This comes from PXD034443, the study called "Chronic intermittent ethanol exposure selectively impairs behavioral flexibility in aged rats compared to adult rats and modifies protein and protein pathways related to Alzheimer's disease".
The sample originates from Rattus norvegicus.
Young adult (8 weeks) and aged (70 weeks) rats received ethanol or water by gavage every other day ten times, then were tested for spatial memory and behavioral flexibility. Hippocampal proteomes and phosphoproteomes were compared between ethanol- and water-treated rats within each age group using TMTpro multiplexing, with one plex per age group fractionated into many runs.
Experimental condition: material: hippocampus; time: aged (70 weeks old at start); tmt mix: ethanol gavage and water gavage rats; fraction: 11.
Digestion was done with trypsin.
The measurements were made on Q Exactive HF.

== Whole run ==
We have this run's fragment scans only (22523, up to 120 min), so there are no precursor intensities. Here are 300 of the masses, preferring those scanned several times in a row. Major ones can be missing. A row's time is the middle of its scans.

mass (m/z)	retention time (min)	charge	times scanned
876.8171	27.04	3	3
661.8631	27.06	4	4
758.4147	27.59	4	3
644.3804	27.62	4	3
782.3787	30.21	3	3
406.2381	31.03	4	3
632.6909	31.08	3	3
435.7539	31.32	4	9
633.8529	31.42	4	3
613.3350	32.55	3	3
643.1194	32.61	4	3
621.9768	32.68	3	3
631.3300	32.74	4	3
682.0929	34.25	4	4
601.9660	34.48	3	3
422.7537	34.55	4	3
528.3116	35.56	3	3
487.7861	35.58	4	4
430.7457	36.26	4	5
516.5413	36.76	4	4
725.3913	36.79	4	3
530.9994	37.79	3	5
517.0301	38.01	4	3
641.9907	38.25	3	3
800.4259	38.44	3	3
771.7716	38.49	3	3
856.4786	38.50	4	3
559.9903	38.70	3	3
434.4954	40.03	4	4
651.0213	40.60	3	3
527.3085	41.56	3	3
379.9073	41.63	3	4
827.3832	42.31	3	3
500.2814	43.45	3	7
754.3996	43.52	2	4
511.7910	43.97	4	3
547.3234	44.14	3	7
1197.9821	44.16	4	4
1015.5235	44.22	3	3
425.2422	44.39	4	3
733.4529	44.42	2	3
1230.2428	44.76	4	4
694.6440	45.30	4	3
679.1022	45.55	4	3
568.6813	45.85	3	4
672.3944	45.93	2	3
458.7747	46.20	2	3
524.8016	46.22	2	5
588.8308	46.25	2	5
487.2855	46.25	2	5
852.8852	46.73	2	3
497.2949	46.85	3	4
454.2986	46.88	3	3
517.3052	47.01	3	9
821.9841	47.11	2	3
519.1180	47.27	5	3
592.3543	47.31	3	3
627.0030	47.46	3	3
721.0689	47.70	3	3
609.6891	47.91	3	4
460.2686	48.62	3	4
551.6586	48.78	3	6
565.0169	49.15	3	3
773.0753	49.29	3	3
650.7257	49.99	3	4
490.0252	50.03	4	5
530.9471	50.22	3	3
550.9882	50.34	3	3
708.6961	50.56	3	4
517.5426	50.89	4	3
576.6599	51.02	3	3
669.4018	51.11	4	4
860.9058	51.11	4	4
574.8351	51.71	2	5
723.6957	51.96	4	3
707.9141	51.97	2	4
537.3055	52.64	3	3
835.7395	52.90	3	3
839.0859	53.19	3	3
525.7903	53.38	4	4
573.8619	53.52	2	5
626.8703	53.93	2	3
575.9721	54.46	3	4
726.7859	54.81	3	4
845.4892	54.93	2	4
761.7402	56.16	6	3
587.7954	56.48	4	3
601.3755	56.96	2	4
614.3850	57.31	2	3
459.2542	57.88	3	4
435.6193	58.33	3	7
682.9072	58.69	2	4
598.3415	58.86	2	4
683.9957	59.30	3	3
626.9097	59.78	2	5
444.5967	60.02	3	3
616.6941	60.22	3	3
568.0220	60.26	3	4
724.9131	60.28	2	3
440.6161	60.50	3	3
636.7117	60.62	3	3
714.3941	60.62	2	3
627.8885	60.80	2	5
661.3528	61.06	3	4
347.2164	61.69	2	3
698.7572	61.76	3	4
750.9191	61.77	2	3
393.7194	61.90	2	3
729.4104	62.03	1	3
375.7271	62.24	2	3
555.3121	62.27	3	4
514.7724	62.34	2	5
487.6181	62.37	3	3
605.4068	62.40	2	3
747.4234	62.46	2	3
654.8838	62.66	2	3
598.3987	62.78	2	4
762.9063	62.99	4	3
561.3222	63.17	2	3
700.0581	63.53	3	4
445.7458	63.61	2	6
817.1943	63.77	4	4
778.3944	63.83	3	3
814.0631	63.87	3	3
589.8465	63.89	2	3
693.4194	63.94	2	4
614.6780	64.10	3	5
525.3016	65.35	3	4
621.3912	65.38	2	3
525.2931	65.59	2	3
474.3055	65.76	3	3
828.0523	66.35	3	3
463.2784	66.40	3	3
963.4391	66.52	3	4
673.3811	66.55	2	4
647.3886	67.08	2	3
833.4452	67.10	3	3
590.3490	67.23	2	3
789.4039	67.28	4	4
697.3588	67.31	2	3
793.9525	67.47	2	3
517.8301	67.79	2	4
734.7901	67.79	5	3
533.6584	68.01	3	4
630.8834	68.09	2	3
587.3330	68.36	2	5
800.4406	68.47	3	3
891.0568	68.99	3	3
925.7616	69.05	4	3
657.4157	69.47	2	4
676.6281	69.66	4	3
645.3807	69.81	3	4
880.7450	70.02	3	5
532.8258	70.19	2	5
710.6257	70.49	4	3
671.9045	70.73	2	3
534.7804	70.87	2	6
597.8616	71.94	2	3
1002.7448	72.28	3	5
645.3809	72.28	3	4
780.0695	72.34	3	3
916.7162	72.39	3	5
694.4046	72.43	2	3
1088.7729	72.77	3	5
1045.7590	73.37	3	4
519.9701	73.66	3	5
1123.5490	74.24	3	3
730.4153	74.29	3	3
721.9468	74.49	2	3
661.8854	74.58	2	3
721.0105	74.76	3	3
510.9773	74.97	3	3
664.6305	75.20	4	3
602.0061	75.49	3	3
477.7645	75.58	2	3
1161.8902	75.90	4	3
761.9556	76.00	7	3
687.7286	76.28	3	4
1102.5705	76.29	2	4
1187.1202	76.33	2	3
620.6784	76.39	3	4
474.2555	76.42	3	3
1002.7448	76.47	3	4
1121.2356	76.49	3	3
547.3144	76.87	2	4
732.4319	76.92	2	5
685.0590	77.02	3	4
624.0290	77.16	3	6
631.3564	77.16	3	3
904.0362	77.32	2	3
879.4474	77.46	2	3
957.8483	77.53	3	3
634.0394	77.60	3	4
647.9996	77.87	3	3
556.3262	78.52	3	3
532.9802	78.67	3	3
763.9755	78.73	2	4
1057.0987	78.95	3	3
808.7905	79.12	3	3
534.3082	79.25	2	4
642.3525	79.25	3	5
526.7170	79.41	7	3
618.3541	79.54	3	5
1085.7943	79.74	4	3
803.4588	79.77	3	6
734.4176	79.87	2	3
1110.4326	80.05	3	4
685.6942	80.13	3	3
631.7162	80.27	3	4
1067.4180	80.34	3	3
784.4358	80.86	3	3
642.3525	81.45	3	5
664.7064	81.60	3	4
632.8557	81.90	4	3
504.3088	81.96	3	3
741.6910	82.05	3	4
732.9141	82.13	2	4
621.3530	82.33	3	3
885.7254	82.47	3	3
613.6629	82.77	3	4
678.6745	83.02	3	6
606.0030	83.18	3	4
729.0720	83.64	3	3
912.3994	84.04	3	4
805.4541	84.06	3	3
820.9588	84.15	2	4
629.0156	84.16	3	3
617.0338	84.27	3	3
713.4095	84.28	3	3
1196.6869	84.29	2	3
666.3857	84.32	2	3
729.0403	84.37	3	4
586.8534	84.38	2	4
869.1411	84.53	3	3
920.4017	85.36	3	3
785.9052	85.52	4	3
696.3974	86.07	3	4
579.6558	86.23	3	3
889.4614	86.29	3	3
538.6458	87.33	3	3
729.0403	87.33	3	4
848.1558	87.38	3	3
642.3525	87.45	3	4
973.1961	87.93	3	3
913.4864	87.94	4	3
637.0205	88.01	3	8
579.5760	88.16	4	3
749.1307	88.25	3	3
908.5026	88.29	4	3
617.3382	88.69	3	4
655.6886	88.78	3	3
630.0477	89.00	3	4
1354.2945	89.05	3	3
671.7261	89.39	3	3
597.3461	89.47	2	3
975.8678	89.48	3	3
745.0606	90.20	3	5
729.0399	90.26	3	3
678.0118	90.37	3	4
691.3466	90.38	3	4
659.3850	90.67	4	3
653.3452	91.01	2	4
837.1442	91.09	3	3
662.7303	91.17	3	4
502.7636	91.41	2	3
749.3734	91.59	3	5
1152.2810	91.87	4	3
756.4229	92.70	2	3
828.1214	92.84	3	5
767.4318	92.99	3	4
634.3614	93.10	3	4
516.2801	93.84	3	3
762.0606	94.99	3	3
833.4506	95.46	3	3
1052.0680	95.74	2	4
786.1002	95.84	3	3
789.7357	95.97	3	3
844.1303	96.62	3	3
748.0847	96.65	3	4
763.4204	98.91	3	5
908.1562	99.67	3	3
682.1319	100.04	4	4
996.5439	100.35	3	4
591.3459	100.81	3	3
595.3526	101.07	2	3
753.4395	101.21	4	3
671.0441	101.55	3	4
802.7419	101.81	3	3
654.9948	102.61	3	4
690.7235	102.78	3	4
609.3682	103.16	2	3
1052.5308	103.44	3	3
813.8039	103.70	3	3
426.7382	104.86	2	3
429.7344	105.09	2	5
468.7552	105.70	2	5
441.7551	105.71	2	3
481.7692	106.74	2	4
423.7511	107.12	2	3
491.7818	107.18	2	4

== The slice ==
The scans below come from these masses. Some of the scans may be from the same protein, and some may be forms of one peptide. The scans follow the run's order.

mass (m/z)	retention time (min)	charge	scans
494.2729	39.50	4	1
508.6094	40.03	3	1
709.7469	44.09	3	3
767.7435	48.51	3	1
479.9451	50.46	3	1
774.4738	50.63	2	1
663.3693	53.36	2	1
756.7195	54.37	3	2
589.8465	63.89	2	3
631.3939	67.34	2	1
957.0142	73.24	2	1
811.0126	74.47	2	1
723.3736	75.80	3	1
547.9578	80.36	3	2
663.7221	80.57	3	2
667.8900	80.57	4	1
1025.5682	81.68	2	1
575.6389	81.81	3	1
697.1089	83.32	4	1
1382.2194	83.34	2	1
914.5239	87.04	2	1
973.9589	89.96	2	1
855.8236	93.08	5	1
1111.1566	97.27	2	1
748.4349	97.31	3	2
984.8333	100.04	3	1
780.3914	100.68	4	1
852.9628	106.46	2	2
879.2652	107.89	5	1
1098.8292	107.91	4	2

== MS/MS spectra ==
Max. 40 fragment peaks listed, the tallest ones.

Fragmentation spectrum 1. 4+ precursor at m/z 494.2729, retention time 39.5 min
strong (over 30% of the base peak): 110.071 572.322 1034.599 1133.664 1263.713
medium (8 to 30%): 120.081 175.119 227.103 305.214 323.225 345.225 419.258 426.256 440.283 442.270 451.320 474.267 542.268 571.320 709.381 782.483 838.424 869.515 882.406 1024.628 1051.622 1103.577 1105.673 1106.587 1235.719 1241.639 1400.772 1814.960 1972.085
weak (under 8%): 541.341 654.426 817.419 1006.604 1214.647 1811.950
Interpretation: [TMTpro]-HFAMEMHVVHK[TMTpro]
P(correct): 50%
Could also be: [TMTpro]-YSRGGPGPGAGRPERR [10%]; anything else [40%]
From: Carbonic anhydrase 4 (Ca4, P48284), if the peptide is right
Labelled peaks, taking the likeliest candidate:
- H immonium, 110.071
- F immonium, 120.081
- cleaved tag, 305.214
- b1, 442.270
- y1, 451.320

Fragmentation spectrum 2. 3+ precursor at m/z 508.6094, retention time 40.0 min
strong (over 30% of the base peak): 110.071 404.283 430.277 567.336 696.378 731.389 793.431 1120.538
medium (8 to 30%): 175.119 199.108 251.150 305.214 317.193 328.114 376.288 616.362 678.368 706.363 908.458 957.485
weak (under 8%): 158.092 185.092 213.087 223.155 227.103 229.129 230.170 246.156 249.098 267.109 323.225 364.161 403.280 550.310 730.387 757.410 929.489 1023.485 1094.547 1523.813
Interpretation: [TMTpro]-VPDDPEHLAAR
P(correct): 99%
Could also be: none
From: Lambda-crystallin homolog (Cryl1, Q811X6)
Labelled peaks:
- H immonium, 110.071
- y1-NH3, 158.092
- y1, 175.119
- internal-PD-CO, 185.092
- internal-PE-CO, 199.108
- internal-PD, 213.087
- internal-HL-CO, 223.155
- internal-PE, 227.103
- y2-NH3, 229.129
- y2, 246.156
- internal-EH-H2O, 249.098
- internal-HL, 251.150
- internal-EH, 267.109
- cleaved tag, 305.214
- y3, 317.193
- internal-PDD, 328.114
- internal-PEH, 364.161
- a1, 376.288
- b1, 404.283
- y4, 430.277
- y5-NH3, 550.310
- y5, 567.336
- b3, 616.362
- y6-H2O, 678.368
- y6, 696.378
- b4, 731.389
- y7, 793.431
- y8, 908.458
- a6, 929.489
- b6, 957.485
- y9, 1023.485
- b7, 1094.547
- y10, 1120.538
- prec, 1523.813

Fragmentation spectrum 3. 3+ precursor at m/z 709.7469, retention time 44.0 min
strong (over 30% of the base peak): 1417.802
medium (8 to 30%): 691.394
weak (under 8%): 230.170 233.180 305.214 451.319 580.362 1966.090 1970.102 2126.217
Interpretation: [TMTpro]-K[TMTpro]LYYDQEQK[TMTpro]
P(correct): 55%
Could also be: [TMTpro]-K[TMTpro]LYYDQQEK[TMTpro] [5%]; anything else [40%]
From: Carbonic anhydrase 4 (Ca4, P48284), if the peptide is right
Labelled peaks, taking the likeliest candidate:
- cleaved tag, 305.214
- y1, 451.319
- b4-NH3²⁺, 580.362
- y3-NH3, 691.394

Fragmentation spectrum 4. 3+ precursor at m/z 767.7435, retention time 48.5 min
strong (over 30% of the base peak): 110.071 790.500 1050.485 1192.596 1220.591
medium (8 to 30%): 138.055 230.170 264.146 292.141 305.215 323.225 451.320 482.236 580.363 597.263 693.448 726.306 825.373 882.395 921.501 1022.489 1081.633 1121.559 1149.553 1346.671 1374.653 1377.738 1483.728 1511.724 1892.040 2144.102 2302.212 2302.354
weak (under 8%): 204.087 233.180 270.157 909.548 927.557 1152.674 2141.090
Interpretation: [Acetyl]-ARPDDEVGPAVAPGHPLEK[TMTpro]
P(correct): 99%
Could also be: none
From: Choline/ethanolamine transporter FLVCR1 (Flvcr1, M0RB11)
Labelled peaks:
- H immonium, 110.071
- b2, 270.157
- internal-PGH, 292.141
- cleaved tag, 305.215
- y1, 451.320
- b4, 482.236
- y2, 580.363
- b5, 597.263
- y3, 693.448
- b6, 726.306
- y4, 790.500
- b7, 825.373
- b8, 882.395
- y5-H2O, 909.548
- y5, 927.557
- a10, 1022.489
- b10, 1050.485
- y7, 1081.633
- a11, 1121.559
- b11, 1149.553
- y8, 1152.674
- a12, 1192.596
- b12, 1220.591
- a15, 1483.728
- b15, 1511.724

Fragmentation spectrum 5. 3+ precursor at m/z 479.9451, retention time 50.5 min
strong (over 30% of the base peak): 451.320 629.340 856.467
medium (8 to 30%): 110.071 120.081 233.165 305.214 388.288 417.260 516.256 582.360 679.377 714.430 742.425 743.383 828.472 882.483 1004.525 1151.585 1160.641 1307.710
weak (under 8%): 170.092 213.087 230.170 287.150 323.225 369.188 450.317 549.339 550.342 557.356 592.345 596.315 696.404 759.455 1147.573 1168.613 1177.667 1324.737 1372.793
Interpretation: LFRPDLNMK[TMTpro]
P(correct): 99%
Could also be: none
From: Branched-chain-amino-acid aminotransferase, cytosolic (Bcat1, P54690)
Labelled peaks:
- F immonium, 120.081
- internal-PD, 213.087
- a2, 233.165
- cleaved tag, 305.214
- internal-RPD, 369.188
- b3, 417.260
- y1, 451.320
- internal-FRPD, 516.256
- y2, 582.360
- b5, 629.340
- y3-NH3, 679.377
- y3, 696.404
- a6, 714.430
- b6, 742.425
- a7, 828.472
- b7, 856.467
- y7-NH3, 1160.641
- y7, 1177.667
- y8-NH3, 1307.710
- y8, 1324.737

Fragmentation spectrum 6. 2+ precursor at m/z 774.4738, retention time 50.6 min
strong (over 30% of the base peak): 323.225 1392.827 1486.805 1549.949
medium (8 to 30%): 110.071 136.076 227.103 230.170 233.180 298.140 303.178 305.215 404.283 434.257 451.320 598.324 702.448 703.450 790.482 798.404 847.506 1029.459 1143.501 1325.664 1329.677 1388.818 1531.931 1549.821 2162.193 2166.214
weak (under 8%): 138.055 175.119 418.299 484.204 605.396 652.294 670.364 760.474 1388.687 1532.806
Interpretation: [TMTpro]-VNQLSPPGK[TMTpro]
P(correct): 80%
Could also be: [TMTpro]-VNAASVPGPK[TMTpro] [10%]
From: BMP/retinoic acid-inducible neural-specific protein 2 (Brinp2, Q8K1M8), if the peptide is right
Labelled peaks, taking the likeliest candidate:
- cleaved tag, 305.215
- b1, 404.283
- y1, 451.320
- y3, 605.396
- y4, 702.448

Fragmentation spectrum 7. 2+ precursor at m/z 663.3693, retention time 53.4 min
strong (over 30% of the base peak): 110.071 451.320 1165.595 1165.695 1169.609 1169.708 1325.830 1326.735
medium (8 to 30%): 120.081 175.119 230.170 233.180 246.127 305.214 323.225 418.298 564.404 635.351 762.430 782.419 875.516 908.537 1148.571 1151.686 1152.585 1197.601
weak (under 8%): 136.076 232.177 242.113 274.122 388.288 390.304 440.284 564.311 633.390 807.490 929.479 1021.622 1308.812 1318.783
Interpretation: [TMTpro]-C[Carbamidomethyl]VAFIGQAR
P(correct): 90%
Could also be: none
From: Dual specificity protein phosphatase 12 (Dusp12, Q9JIM4)
Labelled peaks:
- F immonium, 120.081
- y1, 175.119
- cleaved tag, 305.214
- b2, 564.311
- b3, 635.351
- y7, 762.430
- b4, 782.419

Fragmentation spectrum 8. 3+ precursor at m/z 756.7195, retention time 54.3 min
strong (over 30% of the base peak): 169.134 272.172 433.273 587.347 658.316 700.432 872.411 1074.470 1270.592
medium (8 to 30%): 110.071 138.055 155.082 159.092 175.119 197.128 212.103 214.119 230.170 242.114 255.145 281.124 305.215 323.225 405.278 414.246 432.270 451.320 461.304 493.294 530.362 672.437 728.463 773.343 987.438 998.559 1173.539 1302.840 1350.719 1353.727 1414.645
Interpretation: [TMTpro]-QPGIGPGSPVSDVDQEEPR
P(correct): 99%
Could also be: none
From: Phospholipid phosphatase-related protein type 3 (Plppr3, Q7TMB0)
Labelled peaks:
- internal-PG, 155.082
- internal-PV-CO, 169.134
- y1, 175.119
- internal-PV, 197.128
- internal-GPG, 212.103
- internal-PGS, 242.114
- y2-NH3, 255.145
- y2, 272.172
- cleaved tag, 305.215
- a1, 405.278
- b1, 433.273
- b3, 587.347
- y5, 658.316
- a4, 672.437
- b4, 700.432
- y6, 773.343
- y7, 872.411
- y8, 987.438
- b8, 998.559
- y9, 1074.470
- y10, 1173.539
- y11, 1270.592
- y13, 1414.645

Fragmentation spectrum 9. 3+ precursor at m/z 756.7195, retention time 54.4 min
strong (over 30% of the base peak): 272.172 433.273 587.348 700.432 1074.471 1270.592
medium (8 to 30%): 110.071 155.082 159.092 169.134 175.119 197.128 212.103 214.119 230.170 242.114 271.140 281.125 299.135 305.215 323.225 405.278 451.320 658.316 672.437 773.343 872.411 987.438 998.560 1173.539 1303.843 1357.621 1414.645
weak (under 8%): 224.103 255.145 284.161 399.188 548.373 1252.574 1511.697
Same precursor as scan 8 and at about the same time. Shared peaks include scan 8's y5, y6, y7, y8, y9, y10, y11 and y13.
Interpretation: [TMTpro]-QPGIGPGSPVSDVDQEEPR
P(correct): 99%
Could also be: none
From: Phospholipid phosphatase-related protein type 3 (Plppr3, Q7TMB0)
Labelled peaks:
- internal-PG, 155.082
- internal-PV-CO, 169.134
- y1, 175.119
- internal-PV, 197.128
- internal-GPG, 212.103
- internal-PGS-H2O, 224.103
- internal-PGS, 242.114
- y2-NH3, 255.145
- y2, 272.172
- internal-SPV, 284.161
- internal-GPGS, 299.135
- cleaved tag, 305.215
- internal-PVSD, 399.188
- a1, 405.278
- b1, 433.273
- b3, 587.348
- y5, 658.316
- a4, 672.437
- b4, 700.432
- y6, 773.343
- y7, 872.411
- y8, 987.438
- b8, 998.560
- y9, 1074.471
- y10, 1173.539
- y11-H2O, 1252.574
- y11, 1270.592
- y12, 1357.621
- y13, 1414.645
- y14, 1511.697

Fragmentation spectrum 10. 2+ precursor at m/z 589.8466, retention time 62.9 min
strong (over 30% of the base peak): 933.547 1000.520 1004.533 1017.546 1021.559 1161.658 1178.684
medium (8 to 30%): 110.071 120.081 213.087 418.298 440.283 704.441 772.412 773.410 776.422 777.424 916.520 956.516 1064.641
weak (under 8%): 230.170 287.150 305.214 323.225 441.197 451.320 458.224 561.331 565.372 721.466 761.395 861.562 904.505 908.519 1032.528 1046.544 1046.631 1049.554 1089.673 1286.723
Interpretation: [TMTpro]-LFRPDLN
P(correct): 95%
Could also be: none
From: Branched-chain-amino-acid aminotransferase, cytosolic (Bcat1, P54690)
Labelled peaks:
- F immonium, 120.081
- cleaved tag, 305.214
- b1, 418.298
- y4-NH3, 441.197
- y4, 458.224
- b2, 565.372
- b3-NH3, 704.441
- b3, 721.466
- y6, 761.395
- b5-NH3, 916.520
- b5, 933.547
- b6, 1046.631
- prec, 1178.684

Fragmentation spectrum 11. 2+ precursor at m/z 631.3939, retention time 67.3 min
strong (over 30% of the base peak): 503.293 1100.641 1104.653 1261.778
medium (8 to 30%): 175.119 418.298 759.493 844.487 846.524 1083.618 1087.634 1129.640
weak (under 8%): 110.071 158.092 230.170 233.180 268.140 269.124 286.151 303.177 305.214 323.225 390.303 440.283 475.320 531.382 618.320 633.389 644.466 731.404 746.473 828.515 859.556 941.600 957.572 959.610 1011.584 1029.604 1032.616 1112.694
Interpretation: [TMTpro]-ILIDSIQR
P(correct): 99%
Could also be: none
From: Endoplasmic reticulum metallopeptidase 1 (Ermp1, Q6UPR8)
Labelled peaks:
- y1-NH3, 158.092
- y1, 175.119
- y2-NH3, 286.151
- y2, 303.177
- cleaved tag, 305.214
- a1, 390.303
- b1, 418.298
- y4, 503.293
- b2, 531.382
- y5, 618.320
- b3, 644.466
- y6, 731.404
- b4, 759.493
- b5-H2O, 828.515
- y7, 844.487
- b5, 846.524
- b6-H2O, 941.600
- b6, 959.610
- prec, 1261.778

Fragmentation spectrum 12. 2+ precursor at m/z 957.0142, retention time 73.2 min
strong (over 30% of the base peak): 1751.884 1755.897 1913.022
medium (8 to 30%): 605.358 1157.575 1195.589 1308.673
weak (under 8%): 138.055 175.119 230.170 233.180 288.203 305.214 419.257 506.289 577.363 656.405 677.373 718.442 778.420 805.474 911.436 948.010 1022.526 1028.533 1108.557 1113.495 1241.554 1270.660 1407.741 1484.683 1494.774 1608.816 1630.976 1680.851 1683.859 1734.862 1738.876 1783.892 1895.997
Interpretation: [TMTpro]-NSVISGC[Carbamidomethyl]ITGGAIGFR
P(correct): 99%
Could also be: none
From: Mitochondrial import inner membrane translocase subunit Tim22 (Timm22, Q9JKW1)
Labelled peaks:
- y1, 175.119
- cleaved tag, 305.214
- b1, 419.257
- b2, 506.289
- a3, 577.363
- b3, 605.358
- y7, 677.373
- b4, 718.442
- y8, 778.420
- b5, 805.474
- prec-H2O²⁺, 948.010
- b7, 1022.526
- y11, 1108.557
- y12, 1195.589
- y13, 1308.673
- y14, 1407.741
- y15, 1494.774
- prec, 1913.022

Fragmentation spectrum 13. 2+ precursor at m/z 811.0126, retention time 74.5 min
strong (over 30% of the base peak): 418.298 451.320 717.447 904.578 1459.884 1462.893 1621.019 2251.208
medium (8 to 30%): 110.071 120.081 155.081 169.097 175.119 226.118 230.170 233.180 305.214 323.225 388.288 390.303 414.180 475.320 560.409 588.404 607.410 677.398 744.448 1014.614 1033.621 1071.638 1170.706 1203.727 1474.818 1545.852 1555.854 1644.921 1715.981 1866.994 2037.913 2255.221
Interpretation: [TMTpro]-IGIEPSLGVK[TMTpro]
P(correct): 99%
Could also be: none
From: Branched-chain-amino-acid aminotransferase, cytosolic (Bcat1, P54690)
Labelled peaks:
- cleaved tag, 305.214
- a1, 390.303
- b1, 418.298
- y1, 451.320
- b2, 475.320
- a3, 560.409
- b3, 588.404
- y3, 607.410
- b4, 717.447
- y6, 904.578
- b7, 1014.614
- y7, 1033.621
- b8, 1071.638
- b9, 1170.706
- y9, 1203.727
- prec, 1621.019

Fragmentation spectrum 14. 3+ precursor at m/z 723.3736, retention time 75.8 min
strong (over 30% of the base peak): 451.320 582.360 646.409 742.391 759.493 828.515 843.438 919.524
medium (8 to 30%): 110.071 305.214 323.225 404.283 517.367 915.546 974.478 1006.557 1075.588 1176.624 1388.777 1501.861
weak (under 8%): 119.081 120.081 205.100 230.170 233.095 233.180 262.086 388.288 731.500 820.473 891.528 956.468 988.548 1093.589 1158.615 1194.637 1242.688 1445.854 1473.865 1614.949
Interpretation: [TMTpro]-VIELC[Carbamidomethyl]SSTMTC[Carbamidomethyl]MK[TMTpro]
P(correct): 99%
Could also be: none
From: Rab proteins geranylgeranyltransferase component A 1 (Chm, P37727)
Labelled peaks:
- internal-TM-CO, 205.100
- internal-TM, 233.095
- internal-TC[Carbamidomethyl], 262.086
- cleaved tag, 305.214
- b1, 404.283
- y1, 451.320
- b2, 517.367
- y2, 582.360
- b3, 646.409
- a4, 731.500
- y3, 742.391
- b4, 759.493
- y4, 843.438
- a5, 891.528
- b5, 919.524
- y5-H2O, 956.468
- y5, 974.478
- b6-H2O, 988.548
- b6, 1006.557
- b7, 1093.589
- b8-H2O, 1176.624
- b8, 1194.637

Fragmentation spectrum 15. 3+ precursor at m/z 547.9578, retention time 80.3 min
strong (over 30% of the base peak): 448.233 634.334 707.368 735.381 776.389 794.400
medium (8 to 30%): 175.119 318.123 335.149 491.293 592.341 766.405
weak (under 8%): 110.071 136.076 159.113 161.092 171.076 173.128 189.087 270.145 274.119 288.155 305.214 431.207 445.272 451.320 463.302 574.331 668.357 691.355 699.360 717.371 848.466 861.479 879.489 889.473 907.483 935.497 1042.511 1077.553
Interpretation: [TMTpro]-WTDSITSVIC[Carbamidomethyl]R
P(correct): 99%
Could also be: none
From: Sushi domain containing 2 (Susd2, A0A0G2K0Q8)
Labelled peaks:
- internal-TS-CO, 161.092
- internal-TS-H2O, 171.076
- y1, 175.119
- internal-TS, 189.087
- internal-TSV-H2O, 270.145
- internal-IC[Carbamidomethyl], 274.119
- internal-TSV, 288.155
- cleaved tag, 305.214
- y2-NH3, 318.123
- y2, 335.149
- y3-NH3, 431.207
- y3, 448.233
- a1, 463.302
- b1, 491.293
- b2-H2O, 574.331
- b2, 592.341
- y5, 634.334
- b3, 707.368
- y6-H2O, 717.371
- y6, 735.381
- a4, 766.405
- b4-H2O, 776.389
- b4, 794.400
- y7, 848.466
- a5, 879.489
- b5-H2O, 889.473
- b5, 907.483
- y8, 935.497
- b7-H2O, 1077.553

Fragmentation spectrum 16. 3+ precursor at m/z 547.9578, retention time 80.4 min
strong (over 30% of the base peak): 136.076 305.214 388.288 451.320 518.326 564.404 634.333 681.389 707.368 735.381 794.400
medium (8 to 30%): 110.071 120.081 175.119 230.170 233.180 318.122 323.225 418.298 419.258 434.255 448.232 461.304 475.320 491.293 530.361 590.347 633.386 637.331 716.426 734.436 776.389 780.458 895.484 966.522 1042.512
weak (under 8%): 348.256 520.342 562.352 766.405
Same precursor as scan 15 and at about the same time. Recurring here: scan 15's b1, b3, b4, y1, y3, y5 and y6.
Interpretation: [TMTpro]-WTDSITSVIC[Carbamidomethyl]R
P(correct): 99%
Could also be: none
From: Sushi domain containing 2 (Susd2, A0A0G2K0Q8)
Labelled peaks:
- y1, 175.119
- cleaved tag, 305.214
- y2-NH3, 318.122
- y3, 448.232
- b1, 491.293
- y5, 634.333
- b3, 707.368
- y6, 735.381
- a4, 766.405
- b4-H2O, 776.389
- b4, 794.400

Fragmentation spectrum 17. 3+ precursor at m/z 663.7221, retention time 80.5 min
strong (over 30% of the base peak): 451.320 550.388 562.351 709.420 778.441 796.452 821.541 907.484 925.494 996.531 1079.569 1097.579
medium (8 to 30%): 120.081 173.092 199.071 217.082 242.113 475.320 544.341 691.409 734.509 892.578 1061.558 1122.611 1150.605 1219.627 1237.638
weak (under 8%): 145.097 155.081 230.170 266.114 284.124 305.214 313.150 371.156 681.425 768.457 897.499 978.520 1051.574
Interpretation: [TMTpro]-GLSFSEATASALVK[TMTpro]
P(correct): 99%
Could also be: none
From: Gamma-adducin (Add3, Q62847)
Labelled peaks:
- F immonium, 120.081
- internal-AT-CO, 145.097
- internal-AT-H2O, 155.081
- internal-AT, 173.092
- internal-SE-H2O, 199.071
- internal-SE, 217.082
- cleaved tag, 305.214
- y1, 451.320
- b2, 475.320
- b3-H2O, 544.341
- y2, 550.388
- b3, 562.351
- a4, 681.425
- b4-H2O, 691.409
- b4, 709.420
- y4, 734.509
- a5, 768.457
- b5-H2O, 778.441
- b5, 796.452
- y5, 821.541
- y6, 892.578
- a6, 897.499
- b6-H2O, 907.484
- b6, 925.494
- b7-H2O, 978.520
- b7, 996.531
- b8-H2O, 1079.569
- b8, 1097.579
- b9-H2O, 1150.605
- b10-H2O, 1237.638

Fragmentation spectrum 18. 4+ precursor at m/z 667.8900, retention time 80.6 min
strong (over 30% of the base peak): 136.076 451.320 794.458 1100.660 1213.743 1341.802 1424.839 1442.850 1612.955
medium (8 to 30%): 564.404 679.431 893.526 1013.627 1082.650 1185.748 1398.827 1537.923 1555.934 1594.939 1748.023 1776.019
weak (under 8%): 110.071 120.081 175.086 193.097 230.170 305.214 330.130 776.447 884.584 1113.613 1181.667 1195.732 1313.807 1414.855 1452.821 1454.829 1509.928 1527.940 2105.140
Interpretation: [TMTpro]-FK[TMTpro]ESIQTLGYVDDLK[TMTpro]
P(correct): 99%
Could also be: none
From: Sushi domain containing 2 (Susd2, A0A0G2K0Q8)
Labelled peaks:
- F immonium, 120.081
- Y immonium, 136.076
- cleaved tag, 305.214
- internal-VDD, 330.130
- y1, 451.320
- y2, 564.404
- y3, 679.431
- y4-H2O, 776.447
- y4, 794.458
- b2, 884.584
- y5, 893.526
- b3, 1013.627
- b4-H2O, 1082.650
- b4, 1100.660
- y7, 1113.613
- a5, 1185.748
- b5-H2O, 1195.732
- b5, 1213.743
- a6, 1313.807
- b6, 1341.802
- a7, 1414.855
- b7-H2O, 1424.839
- b7, 1442.850
- a8, 1527.940
- b8-H2O, 1537.923
- b8, 1555.934
- b9-H2O, 1594.939
- b9, 1612.955
- a10, 1748.023
- b10, 1776.019
- b13, 2105.140

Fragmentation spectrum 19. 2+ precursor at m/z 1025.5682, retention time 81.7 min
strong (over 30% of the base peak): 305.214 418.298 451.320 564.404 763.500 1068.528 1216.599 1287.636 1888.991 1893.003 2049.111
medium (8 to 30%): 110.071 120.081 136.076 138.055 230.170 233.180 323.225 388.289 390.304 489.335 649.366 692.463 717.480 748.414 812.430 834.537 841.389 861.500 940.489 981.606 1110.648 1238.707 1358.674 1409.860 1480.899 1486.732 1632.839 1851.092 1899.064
Interpretation: [TMTpro]-IAC[Carbamidomethyl]YQEFAAQLK[TMTpro]
P(correct): 99%
Could also be: none
From: Phosphatidylinositol 3,4,5-trisphosphate-dependent Rac exchanger 1 protein (Prex1, A0A8I6GLR6)
Labelled peaks:
- F immonium, 120.081
- Y immonium, 136.076
- cleaved tag, 305.214
- a1, 390.304
- b1, 418.298
- y1, 451.320
- b2, 489.335
- y2, 564.404
- b3, 649.366
- y3, 692.463
- y4, 763.500
- b4, 812.430
- y5, 834.537
- b5, 940.489
- y6, 981.606
- y7, 1110.648
- b7, 1216.599
- y8, 1238.707
- b8, 1287.636
- b9, 1358.674
- b10, 1486.732
- y11, 1632.839

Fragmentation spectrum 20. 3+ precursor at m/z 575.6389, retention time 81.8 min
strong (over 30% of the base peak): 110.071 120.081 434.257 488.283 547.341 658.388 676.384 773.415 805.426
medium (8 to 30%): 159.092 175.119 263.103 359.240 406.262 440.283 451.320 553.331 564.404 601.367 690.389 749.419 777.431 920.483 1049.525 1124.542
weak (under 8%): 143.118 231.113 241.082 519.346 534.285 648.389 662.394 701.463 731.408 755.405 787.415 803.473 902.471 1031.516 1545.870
Interpretation: [TMTpro]-EIEEFDGLEALR
P(correct): 99%
Could also be: none
From: Ran GTPase-activating protein 1 (Rangap1, A0A0G2K5R3)
Labelled peaks:
- F immonium, 120.081
- y1, 175.119
- internal-FD, 263.103
- y3, 359.240
- a1, 406.262
- b1, 434.257
- y4, 488.283
- a2, 519.346
- b2, 547.341
- y5, 601.367
- a3, 648.389
- y6, 658.388
- b3, 676.384
- y7-H2O, 755.405
- y7, 773.415
- a4, 777.431
- b4-H2O, 787.415
- b4, 805.426
- y8-H2O, 902.471
- y8, 920.483
- y9-H2O, 1031.516
- y9, 1049.525
- b7, 1124.542

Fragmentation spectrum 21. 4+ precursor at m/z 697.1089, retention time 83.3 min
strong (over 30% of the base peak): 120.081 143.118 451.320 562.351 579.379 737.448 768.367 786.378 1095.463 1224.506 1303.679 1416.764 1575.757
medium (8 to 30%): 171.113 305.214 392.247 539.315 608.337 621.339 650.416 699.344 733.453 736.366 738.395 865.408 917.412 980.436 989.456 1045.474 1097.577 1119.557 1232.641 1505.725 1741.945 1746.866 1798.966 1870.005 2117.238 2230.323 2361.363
Interpretation: [TMTpro]-SFC[Carbamidomethyl]SMAGPNLIAIGSSESAQK[TMTpro], carrying a sodium ion in place of a proton (+21.982 Da) at an undetermined site
P(correct): 90%
Could also be: none
From: N(G),N(G)-dimethylarginine dimethylaminohydrolase 1 (Ddah1, O08557)
Labelled peaks:
- F immonium, 120.081
- internal-IG-CO, 143.118
- internal-IG, 171.113
- cleaved tag, 305.214
- b1, 392.247
- y1, 451.320
- b2, 539.315
- y2-NH3, 562.351
- y2, 579.379
- y3, 650.416
- b3, 699.344
- y4, 737.448
- b4-H2O, 768.367
- b4, 786.378
- b5, 917.412
- b7, 1045.474
- y8, 1119.557
- y9, 1232.641
- y10, 1303.679
- y11, 1416.764

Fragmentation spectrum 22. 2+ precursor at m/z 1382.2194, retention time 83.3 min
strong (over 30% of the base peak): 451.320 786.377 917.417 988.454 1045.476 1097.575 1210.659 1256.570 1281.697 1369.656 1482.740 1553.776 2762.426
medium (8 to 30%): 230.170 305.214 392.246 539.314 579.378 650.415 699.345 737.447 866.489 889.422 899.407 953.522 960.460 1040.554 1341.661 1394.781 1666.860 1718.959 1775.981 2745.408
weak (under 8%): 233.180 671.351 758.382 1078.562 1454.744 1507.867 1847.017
Compared with scan 21, the neutral mass is about 21.98 Da lighter. Shared peaks include that scan's b3, b4, b5, b7, y1, y2, y3 and y4. Shifted by that mass: scan 21's y8 to 1097.575, y9 to 1210.659, y10 to 1281.697, y11 to 1394.781.
Interpretation: [TMTpro]-SFC[Carbamidomethyl]SMAGPNLIAIGSSESAQK[TMTpro]
P(correct): 99%
Could also be: none
From: N(G),N(G)-dimethylarginine dimethylaminohydrolase 1 (Ddah1, O08557)
Labelled peaks:
- cleaved tag, 305.214
- b1, 392.246
- y1, 451.320
- b2, 539.314
- y2, 579.378
- y3, 650.415
- a3, 671.351
- b3, 699.345
- y4, 737.447
- a4, 758.382
- b4, 786.377
- y5, 866.489
- a5, 889.422
- b5-H2O, 899.407
- b5, 917.417
- y6, 953.522
- a6, 960.460
- b6, 988.454
- y7, 1040.554
- b7, 1045.476
- y8, 1097.575
- y9, 1210.659
- b9, 1256.570
- y10, 1281.697
- a10, 1341.661
- b10, 1369.656
- y11, 1394.781
- a11, 1454.744
- b11, 1482.740
- y12, 1507.867
- b12, 1553.776
- b13, 1666.860
- y14, 1718.959
- y15, 1775.981
- y16, 1847.017

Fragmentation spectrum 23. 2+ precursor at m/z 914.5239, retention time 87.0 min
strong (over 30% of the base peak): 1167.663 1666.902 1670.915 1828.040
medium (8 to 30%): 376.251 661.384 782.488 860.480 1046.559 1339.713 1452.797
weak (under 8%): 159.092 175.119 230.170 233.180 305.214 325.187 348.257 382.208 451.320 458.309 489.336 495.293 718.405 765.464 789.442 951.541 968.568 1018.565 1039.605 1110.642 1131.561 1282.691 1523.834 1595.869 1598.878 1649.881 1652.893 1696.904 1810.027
Interpretation: [TMTpro]-ALGDGAAWPVQGLIR
P(correct): 99%
Could also be: none
From: NADH dehydrogenase [ubiquinone] flavoprotein 1, mitochondrial (Ndufv1, A0A8I6ALF5)
Labelled peaks:
- W immonium, 159.092
- y1, 175.119
- cleaved tag, 305.214
- internal-PVQ, 325.187
- a1, 348.257
- b1, 376.251
- internal-PVQG, 382.208
- y4, 458.309
- b2, 489.336
- internal-PVQGL, 495.293
- b4, 661.384
- b5, 718.405
- y7-NH3, 765.464
- y7, 782.488
- b6, 789.442
- b7, 860.480
- y8-NH3, 951.541
- y8, 968.568
- a8, 1018.565
- y9, 1039.605
- b8, 1046.559
- y10, 1110.642
- y11, 1167.663
- y12, 1282.691
- y13, 1339.713
- y14, 1452.797
- prec, 1828.040

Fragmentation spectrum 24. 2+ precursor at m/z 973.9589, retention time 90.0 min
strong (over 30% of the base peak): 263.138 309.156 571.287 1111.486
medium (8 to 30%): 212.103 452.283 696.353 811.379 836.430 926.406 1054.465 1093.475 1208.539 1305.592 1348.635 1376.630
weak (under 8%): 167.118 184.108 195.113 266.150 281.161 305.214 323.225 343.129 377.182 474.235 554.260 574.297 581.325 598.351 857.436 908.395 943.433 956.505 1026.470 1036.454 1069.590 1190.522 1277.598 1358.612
Interpretation: [TMTpro]-FEDDDQGPPAPPNPF
P(correct): 99%
Could also be: none
From: Gamma-adducin (Add3, Q62847)
Labelled peaks:
- internal-PP-CO, 167.118
- internal-PN-CO, 184.108
- internal-PP, 195.113
- internal-PN, 212.103
- y2, 263.138
- internal-PPA, 266.150
- cleaved tag, 305.214
- internal-PPN, 309.156
- y3, 377.182
- b1, 452.283
- y4, 474.235
- y5-NH3, 554.260
- y5, 571.287
- internal-PPAPPN, 574.297
- b2, 581.325
- b3, 696.353
- b4, 811.379
- y8, 836.430
- b5-H2O, 908.395
- b5, 926.406
- a6, 1026.470
- b6-H2O, 1036.454
- b6, 1054.465
- b7-H2O, 1093.475
- b7, 1111.486
- b8-H2O, 1190.522
- b8, 1208.539
- a9, 1277.598
- b9, 1305.592
- a10, 1348.635
- b10-H2O, 1358.612
- b10, 1376.630

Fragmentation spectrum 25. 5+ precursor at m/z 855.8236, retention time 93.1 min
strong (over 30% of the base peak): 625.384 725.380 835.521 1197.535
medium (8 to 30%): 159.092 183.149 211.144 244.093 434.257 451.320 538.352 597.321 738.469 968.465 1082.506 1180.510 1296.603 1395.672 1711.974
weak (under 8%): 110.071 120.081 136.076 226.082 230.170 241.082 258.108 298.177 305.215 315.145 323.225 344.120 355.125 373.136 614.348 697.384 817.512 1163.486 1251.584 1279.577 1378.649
Interpretation: [TMTpro]-EYQENNDVVTENSMWQEQILENEEAIPLSSK[TMTpro]
P(correct): 90%
Could also be: none
From: Rab proteins geranylgeranyltransferase component A 1 (Chm, P37727)
Labelled peaks:
- Y immonium, 136.076
- W immonium, 159.092
- internal-IP-CO, 183.149
- internal-IP, 211.144
- internal-EN-H2O, 226.082
- internal-EN, 244.093
- internal-QE, 258.108
- internal-PLS, 298.177
- cleaved tag, 305.215
- internal-WQ, 315.145
- internal-NND, 344.120
- internal-ENE-H2O, 355.125
- internal-ENE, 373.136
- b1, 434.257
- y1, 451.320
- y2, 538.352
- b2, 597.321
- y3, 625.384
- a3, 697.384
- b3, 725.380
- y4, 738.469
- y5-H2O, 817.512
- y5, 835.521
- b5, 968.465
- b6, 1082.506
- b7-NH3, 1180.510
- b7, 1197.535
- b8-NH3, 1279.577
- b8, 1296.603
- b9-NH3, 1378.649
- b9, 1395.672

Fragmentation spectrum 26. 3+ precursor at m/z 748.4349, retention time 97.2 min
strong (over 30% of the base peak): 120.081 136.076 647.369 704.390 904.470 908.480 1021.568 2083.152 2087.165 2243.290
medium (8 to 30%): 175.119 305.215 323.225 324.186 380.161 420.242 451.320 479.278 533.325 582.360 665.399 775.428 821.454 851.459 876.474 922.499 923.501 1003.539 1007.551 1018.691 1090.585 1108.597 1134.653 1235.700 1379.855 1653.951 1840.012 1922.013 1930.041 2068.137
Interpretation: none found

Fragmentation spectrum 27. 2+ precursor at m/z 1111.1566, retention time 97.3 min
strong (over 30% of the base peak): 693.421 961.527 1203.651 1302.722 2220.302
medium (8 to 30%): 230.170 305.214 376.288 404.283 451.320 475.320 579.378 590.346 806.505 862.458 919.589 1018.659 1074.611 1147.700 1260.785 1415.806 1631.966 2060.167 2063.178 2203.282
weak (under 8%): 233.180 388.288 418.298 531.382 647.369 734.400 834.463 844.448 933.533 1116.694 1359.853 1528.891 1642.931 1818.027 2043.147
Interpretation: [TMTpro]-VADGSQVLEVLLNQK[TMTpro]
P(correct): 99%
Could also be: none
From: Sushi domain containing 2 (Susd2, A0A0G2K0Q8)
Labelled peaks:
- cleaved tag, 305.214
- a1, 376.288
- b1, 404.283
- y1, 451.320
- b2, 475.320
- y2, 579.378
- b3, 590.346
- b4, 647.369
- y3, 693.421
- b5, 734.400
- y4, 806.505
- a6, 834.463
- b6-H2O, 844.448
- b6, 862.458
- y5, 919.589
- a7, 933.533
- b7, 961.527
- y6, 1018.659
- b8, 1074.611
- y7, 1147.700
- b9, 1203.651
- y8, 1260.785
- b10, 1302.722
- y9, 1359.853
- b11, 1415.806
- b12, 1528.891
- y12, 1631.966
- b13, 1642.931
- y14, 1818.027

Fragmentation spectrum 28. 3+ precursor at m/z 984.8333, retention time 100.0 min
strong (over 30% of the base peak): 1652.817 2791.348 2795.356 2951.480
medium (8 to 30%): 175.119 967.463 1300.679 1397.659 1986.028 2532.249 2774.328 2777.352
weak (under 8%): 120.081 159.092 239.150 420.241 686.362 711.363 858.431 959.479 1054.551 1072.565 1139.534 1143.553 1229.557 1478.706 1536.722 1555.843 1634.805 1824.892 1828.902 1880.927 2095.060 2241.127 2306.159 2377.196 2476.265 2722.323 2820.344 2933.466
Interpretation: [TMTpro]-DYQFTILDVRPAFDSFSAVWDR
P(correct): 90%
Could also be: none
From: Holocytochrome c-type synthase (Hccs, D3ZL85)
Labelled peaks:
- F immonium, 120.081
- W immonium, 159.092
- y1, 175.119
- b1, 420.241
- b3, 711.363
- b4, 858.431
- b5, 959.479
- y8, 967.463
- b6-H2O, 1054.551
- b6, 1072.565
- y10, 1229.557
- b8, 1300.679
- y12, 1397.659
- y13-NH3, 1536.722
- b10, 1555.843
- y14-H2O, 1634.805
- y14, 1652.817
- y16, 1880.927
- b14, 1986.028
- y18, 2095.060

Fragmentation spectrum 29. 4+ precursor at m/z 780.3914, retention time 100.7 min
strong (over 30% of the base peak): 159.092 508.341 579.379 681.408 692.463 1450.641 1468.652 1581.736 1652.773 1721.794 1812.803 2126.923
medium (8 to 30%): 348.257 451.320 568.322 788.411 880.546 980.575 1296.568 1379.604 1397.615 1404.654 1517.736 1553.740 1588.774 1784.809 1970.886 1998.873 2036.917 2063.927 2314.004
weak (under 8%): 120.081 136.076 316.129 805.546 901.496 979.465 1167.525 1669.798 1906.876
Interpretation: [TMTpro]-M[Oxidation]FNEHGMETALAC[Carbamidomethyl]WEWLLAGK[TMTpro]
P(correct): 55%
Could also be: [TMTpro]-MFNEHGM[Oxidation]ETALAC[Carbamidomethyl]WEWLLAGK[TMTpro] [40%]
From: Phosphatidylinositol 4-kinase alpha (Pi4ka, O08662)
Labelled peaks, taking the likeliest candidate:
- F immonium, 120.081
- W immonium, 159.092
- internal-WE, 316.129
- y1, 451.320
- y2, 508.341
- y3, 579.379
- y4, 692.463
- y5, 805.546
- b5, 979.465
- b7, 1167.525
- b8, 1296.568
- b9-H2O, 1379.604
- b9, 1397.615
- b10-CH4SO, 1404.654
- b10-H2O, 1450.641
- b10, 1468.652
- b11-CH4SO, 1517.736
- a11, 1553.740
- b11, 1581.736
- b12-CH4SO, 1588.774
- b12, 1652.773
- a13, 1784.809
- b13, 1812.803
- a14, 1970.886
- b14, 1998.873
- b15-CH4SO, 2063.927
- b16, 2314.004

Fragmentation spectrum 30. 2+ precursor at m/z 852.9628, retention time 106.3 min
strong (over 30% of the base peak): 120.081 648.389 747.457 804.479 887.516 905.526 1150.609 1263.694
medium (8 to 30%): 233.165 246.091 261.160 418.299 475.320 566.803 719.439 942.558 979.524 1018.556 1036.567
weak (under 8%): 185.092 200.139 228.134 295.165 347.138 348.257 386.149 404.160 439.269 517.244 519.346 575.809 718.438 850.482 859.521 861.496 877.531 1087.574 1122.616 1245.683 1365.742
Interpretation: [TMTpro]-ITEVGTMNLFLY
P(correct): 99%
Could also be: none
From: Branched-chain-amino-acid aminotransferase, cytosolic (Bcat1, P54690)
Labelled peaks:
- F immonium, 120.081
- internal-NL-CO, 200.139
- internal-NL, 228.134
- internal-LF-CO, 233.165
- internal-MN, 246.091
- internal-LF, 261.160
- y2, 295.165
- internal-TMN, 347.138
- internal-GTMN, 404.160
- b1, 418.299
- b2, 519.346
- b3, 648.389
- b4, 747.457
- b5, 804.479
- a6, 877.531
- b6-H2O, 887.516
- b6, 905.526
- b7-H2O, 1018.556
- b7, 1036.567
- a8, 1122.616
- b8, 1150.609
- b9-H2O, 1245.683
- b9, 1263.694

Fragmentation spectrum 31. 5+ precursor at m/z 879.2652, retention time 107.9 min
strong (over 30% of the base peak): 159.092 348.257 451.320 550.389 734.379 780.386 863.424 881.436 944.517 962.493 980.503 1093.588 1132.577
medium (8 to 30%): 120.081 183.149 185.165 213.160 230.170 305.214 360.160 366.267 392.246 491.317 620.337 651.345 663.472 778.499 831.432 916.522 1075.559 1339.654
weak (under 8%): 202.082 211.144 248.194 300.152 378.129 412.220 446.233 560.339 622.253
Interpretation: [TMTpro]-SVC[Carbamidomethyl]ETVLMDFDALVQAQTGLGTAAVIVMNSSTDIVK[TMTpro]
P(correct): 90%
Could also be: none
From: NADH dehydrogenase [ubiquinone] flavoprotein 1, mitochondrial (Ndufv1, A0A8I6ALF5)
Labelled peaks:
- F immonium, 120.081
- internal-VL-CO, 185.165
- internal-NS, 202.082
- internal-VL, 213.160
- cleaved tag, 305.214
- internal-LMD, 360.160
- internal-DFD, 378.129
- b1, 392.246
- y1, 451.320
- b2, 491.317
- y2, 550.389
- b3, 651.345
- y3, 663.472
- y4, 778.499
- b4, 780.386
- b5-H2O, 863.424
- b5, 881.436
- b6-H2O, 962.493
- b6, 980.503
- b7, 1093.588
- b9, 1339.654

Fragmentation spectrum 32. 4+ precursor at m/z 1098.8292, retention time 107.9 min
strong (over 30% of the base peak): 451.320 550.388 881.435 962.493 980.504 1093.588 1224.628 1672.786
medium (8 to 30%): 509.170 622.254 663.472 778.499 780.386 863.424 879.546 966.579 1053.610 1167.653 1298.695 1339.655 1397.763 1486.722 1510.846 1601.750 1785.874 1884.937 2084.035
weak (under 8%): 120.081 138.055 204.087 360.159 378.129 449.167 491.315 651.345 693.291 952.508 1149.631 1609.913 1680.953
The same neutral mass as scan 31, at another charge and at about the same time. Recurring here: that scan's b5, b6, b7, b9, y1, y2, y3 and y4.
Interpretation: [TMTpro]-SVC[Carbamidomethyl]ETVLMDFDALVQAQTGLGTAAVIVMNSSTDIVK[TMTpro]
P(correct): 99%
Could also be: none
From: NADH dehydrogenase [ubiquinone] flavoprotein 1, mitochondrial (Ndufv1, A0A8I6ALF5)
Labelled peaks:
- F immonium, 120.081
- internal-LMD, 360.159
- internal-DFD, 378.129
- internal-DFDA, 449.167
- y1, 451.320
- b2, 491.315
- internal-MDFD, 509.170
- y2, 550.388
- b3, 651.345
- y3, 663.472
- y4, 778.499
- b4, 780.386
- b5-H2O, 863.424
- y5, 879.546
- b5, 881.435
- a6, 952.508
- b6-H2O, 962.493
- y6, 966.579
- b6, 980.504
- y7, 1053.610
- b7, 1093.588
- y8, 1167.653
- b8, 1224.628
- y9, 1298.695
- b9, 1339.655
- y10, 1397.763
- b10, 1486.722
- y11, 1510.846
- b11, 1601.750
- y12, 1609.913
- b12, 1672.786
- y13, 1680.953
- b13, 1785.874
- b14, 1884.937
- b16, 2084.035

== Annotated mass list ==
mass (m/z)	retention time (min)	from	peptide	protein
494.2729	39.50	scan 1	[TMTpro]-HFAMEMHVVHK[TMTpro] (uncertain)	Ca4, if the peptide is right
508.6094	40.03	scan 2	[TMTpro]-VPDDPEHLAAR	Cryl1
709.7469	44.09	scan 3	[TMTpro]-K[TMTpro]LYYDQEQK[TMTpro] (uncertain)	Ca4, if the peptide is right
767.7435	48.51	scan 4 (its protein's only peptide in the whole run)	[Acetyl]-ARPDDEVGPAVAPGHPLEK[TMTpro]	Flvcr1 (rests on one peptide)
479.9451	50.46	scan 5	LFRPDLNMK[TMTpro]	Bcat1
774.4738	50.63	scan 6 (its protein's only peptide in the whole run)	[TMTpro]-VNQLSPPGK[TMTpro] (uncertain)	Brinp2, if the peptide is right (rests on one peptide)
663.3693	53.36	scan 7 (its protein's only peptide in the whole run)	[TMTpro]-C[Carbamidomethyl]VAFIGQAR	Dusp12 (rests on one peptide)
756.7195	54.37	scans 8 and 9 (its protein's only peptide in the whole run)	[TMTpro]-QPGIGPGSPVSDVDQEEPR	Plppr3 (rests on one peptide)
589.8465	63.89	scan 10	[TMTpro]-LFRPDLN	Bcat1
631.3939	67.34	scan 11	[TMTpro]-ILIDSIQR	Ermp1
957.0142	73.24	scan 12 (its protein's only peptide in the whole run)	[TMTpro]-NSVISGC[Carbamidomethyl]ITGGAIGFR	Timm22 (rests on one peptide)
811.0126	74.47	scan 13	[TMTpro]-IGIEPSLGVK[TMTpro]	Bcat1
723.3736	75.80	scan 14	[TMTpro]-VIELC[Carbamidomethyl]SSTMTC[Carbamidomethyl]MK[TMTpro]	Chm
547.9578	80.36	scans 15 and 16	[TMTpro]-WTDSITSVIC[Carbamidomethyl]R	Susd2
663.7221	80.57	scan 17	[TMTpro]-GLSFSEATASALVK[TMTpro]	Add3
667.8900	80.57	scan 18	[TMTpro]-FK[TMTpro]ESIQTLGYVDDLK[TMTpro]	Susd2
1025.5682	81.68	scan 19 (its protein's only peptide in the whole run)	[TMTpro]-IAC[Carbamidomethyl]YQEFAAQLK[TMTpro]	Prex1 (rests on one peptide)
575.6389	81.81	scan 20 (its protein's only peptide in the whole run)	[TMTpro]-EIEEFDGLEALR	Rangap1 (rests on one peptide)
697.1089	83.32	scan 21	[TMTpro]-SFC[Carbamidomethyl]SMAGPNLIAIGSSESAQK[TMTpro] plus a sodium ion in place of a proton (+21.982 Da), site not determined	Ddah1
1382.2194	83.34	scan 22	[TMTpro]-SFC[Carbamidomethyl]SMAGPNLIAIGSSESAQK[TMTpro]	Ddah1
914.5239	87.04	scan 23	[TMTpro]-ALGDGAAWPVQGLIR	Ndufv1
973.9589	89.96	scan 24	[TMTpro]-FEDDDQGPPAPPNPF	Add3
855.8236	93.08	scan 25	[TMTpro]-EYQENNDVVTENSMWQEQILENEEAIPLSSK[TMTpro]	Chm
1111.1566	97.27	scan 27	[TMTpro]-VADGSQVLEVLLNQK[TMTpro]	Susd2
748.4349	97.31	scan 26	unlabelled	-
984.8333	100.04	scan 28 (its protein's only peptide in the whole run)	[TMTpro]-DYQFTILDVRPAFDSFSAVWDR	Hccs (rests on one peptide)
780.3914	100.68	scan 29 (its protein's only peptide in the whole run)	[TMTpro]-M[Oxidation]FNEHGMETALAC[Carbamidomethyl]WEWLLAGK[TMTpro] (site uncertain)	Pi4ka (rests on one peptide)
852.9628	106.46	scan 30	[TMTpro]-ITEVGTMNLFLY	Bcat1
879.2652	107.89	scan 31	[TMTpro]-SVC[Carbamidomethyl]ETVLMDFDALVQAQTGLGTAAVIVMNSSTDIVK[TMTpro]	Ndufv1
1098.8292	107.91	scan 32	[TMTpro]-SVC[Carbamidomethyl]ETVLMDFDALVQAQTGLGTAAVIVMNSSTDIVK[TMTpro]	Ndufv1

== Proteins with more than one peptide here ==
- Scans 5, 10, 13 and 30: 4 peptides of Branched-chain-amino-acid aminotransferase, cytosolic (Bcat1, P54690). These scans cover residues 135-143, 192-201 and 280-291 of its 411 residues.
- Scans 14 and 25: 2 peptides of Rab proteins geranylgeranyltransferase component A 1 (Chm, P37727). These scans cover residues 61-91 and 486-498 of its 650 residues.
- Scans 15, 16, 18 and 27: 3 peptides of Sushi domain containing 2 (Susd2, A0A0G2K0Q8). These scans cover residues 83-108 and 522-536 of its 825 residues.
- Scans 17 and 24: 2 peptides of Gamma-adducin (Add3, Q62847). These scans cover residues 178-191 and 540-554 of its 705 residues.
- Scans 23, 31 and 32: 2 peptides of NADH dehydrogenase [ubiquinone] flavoprotein 1, mitochondrial (Ndufv1, A0A8I6ALF5). These scans cover residues 330-365 and 426-440 of its 464 residues.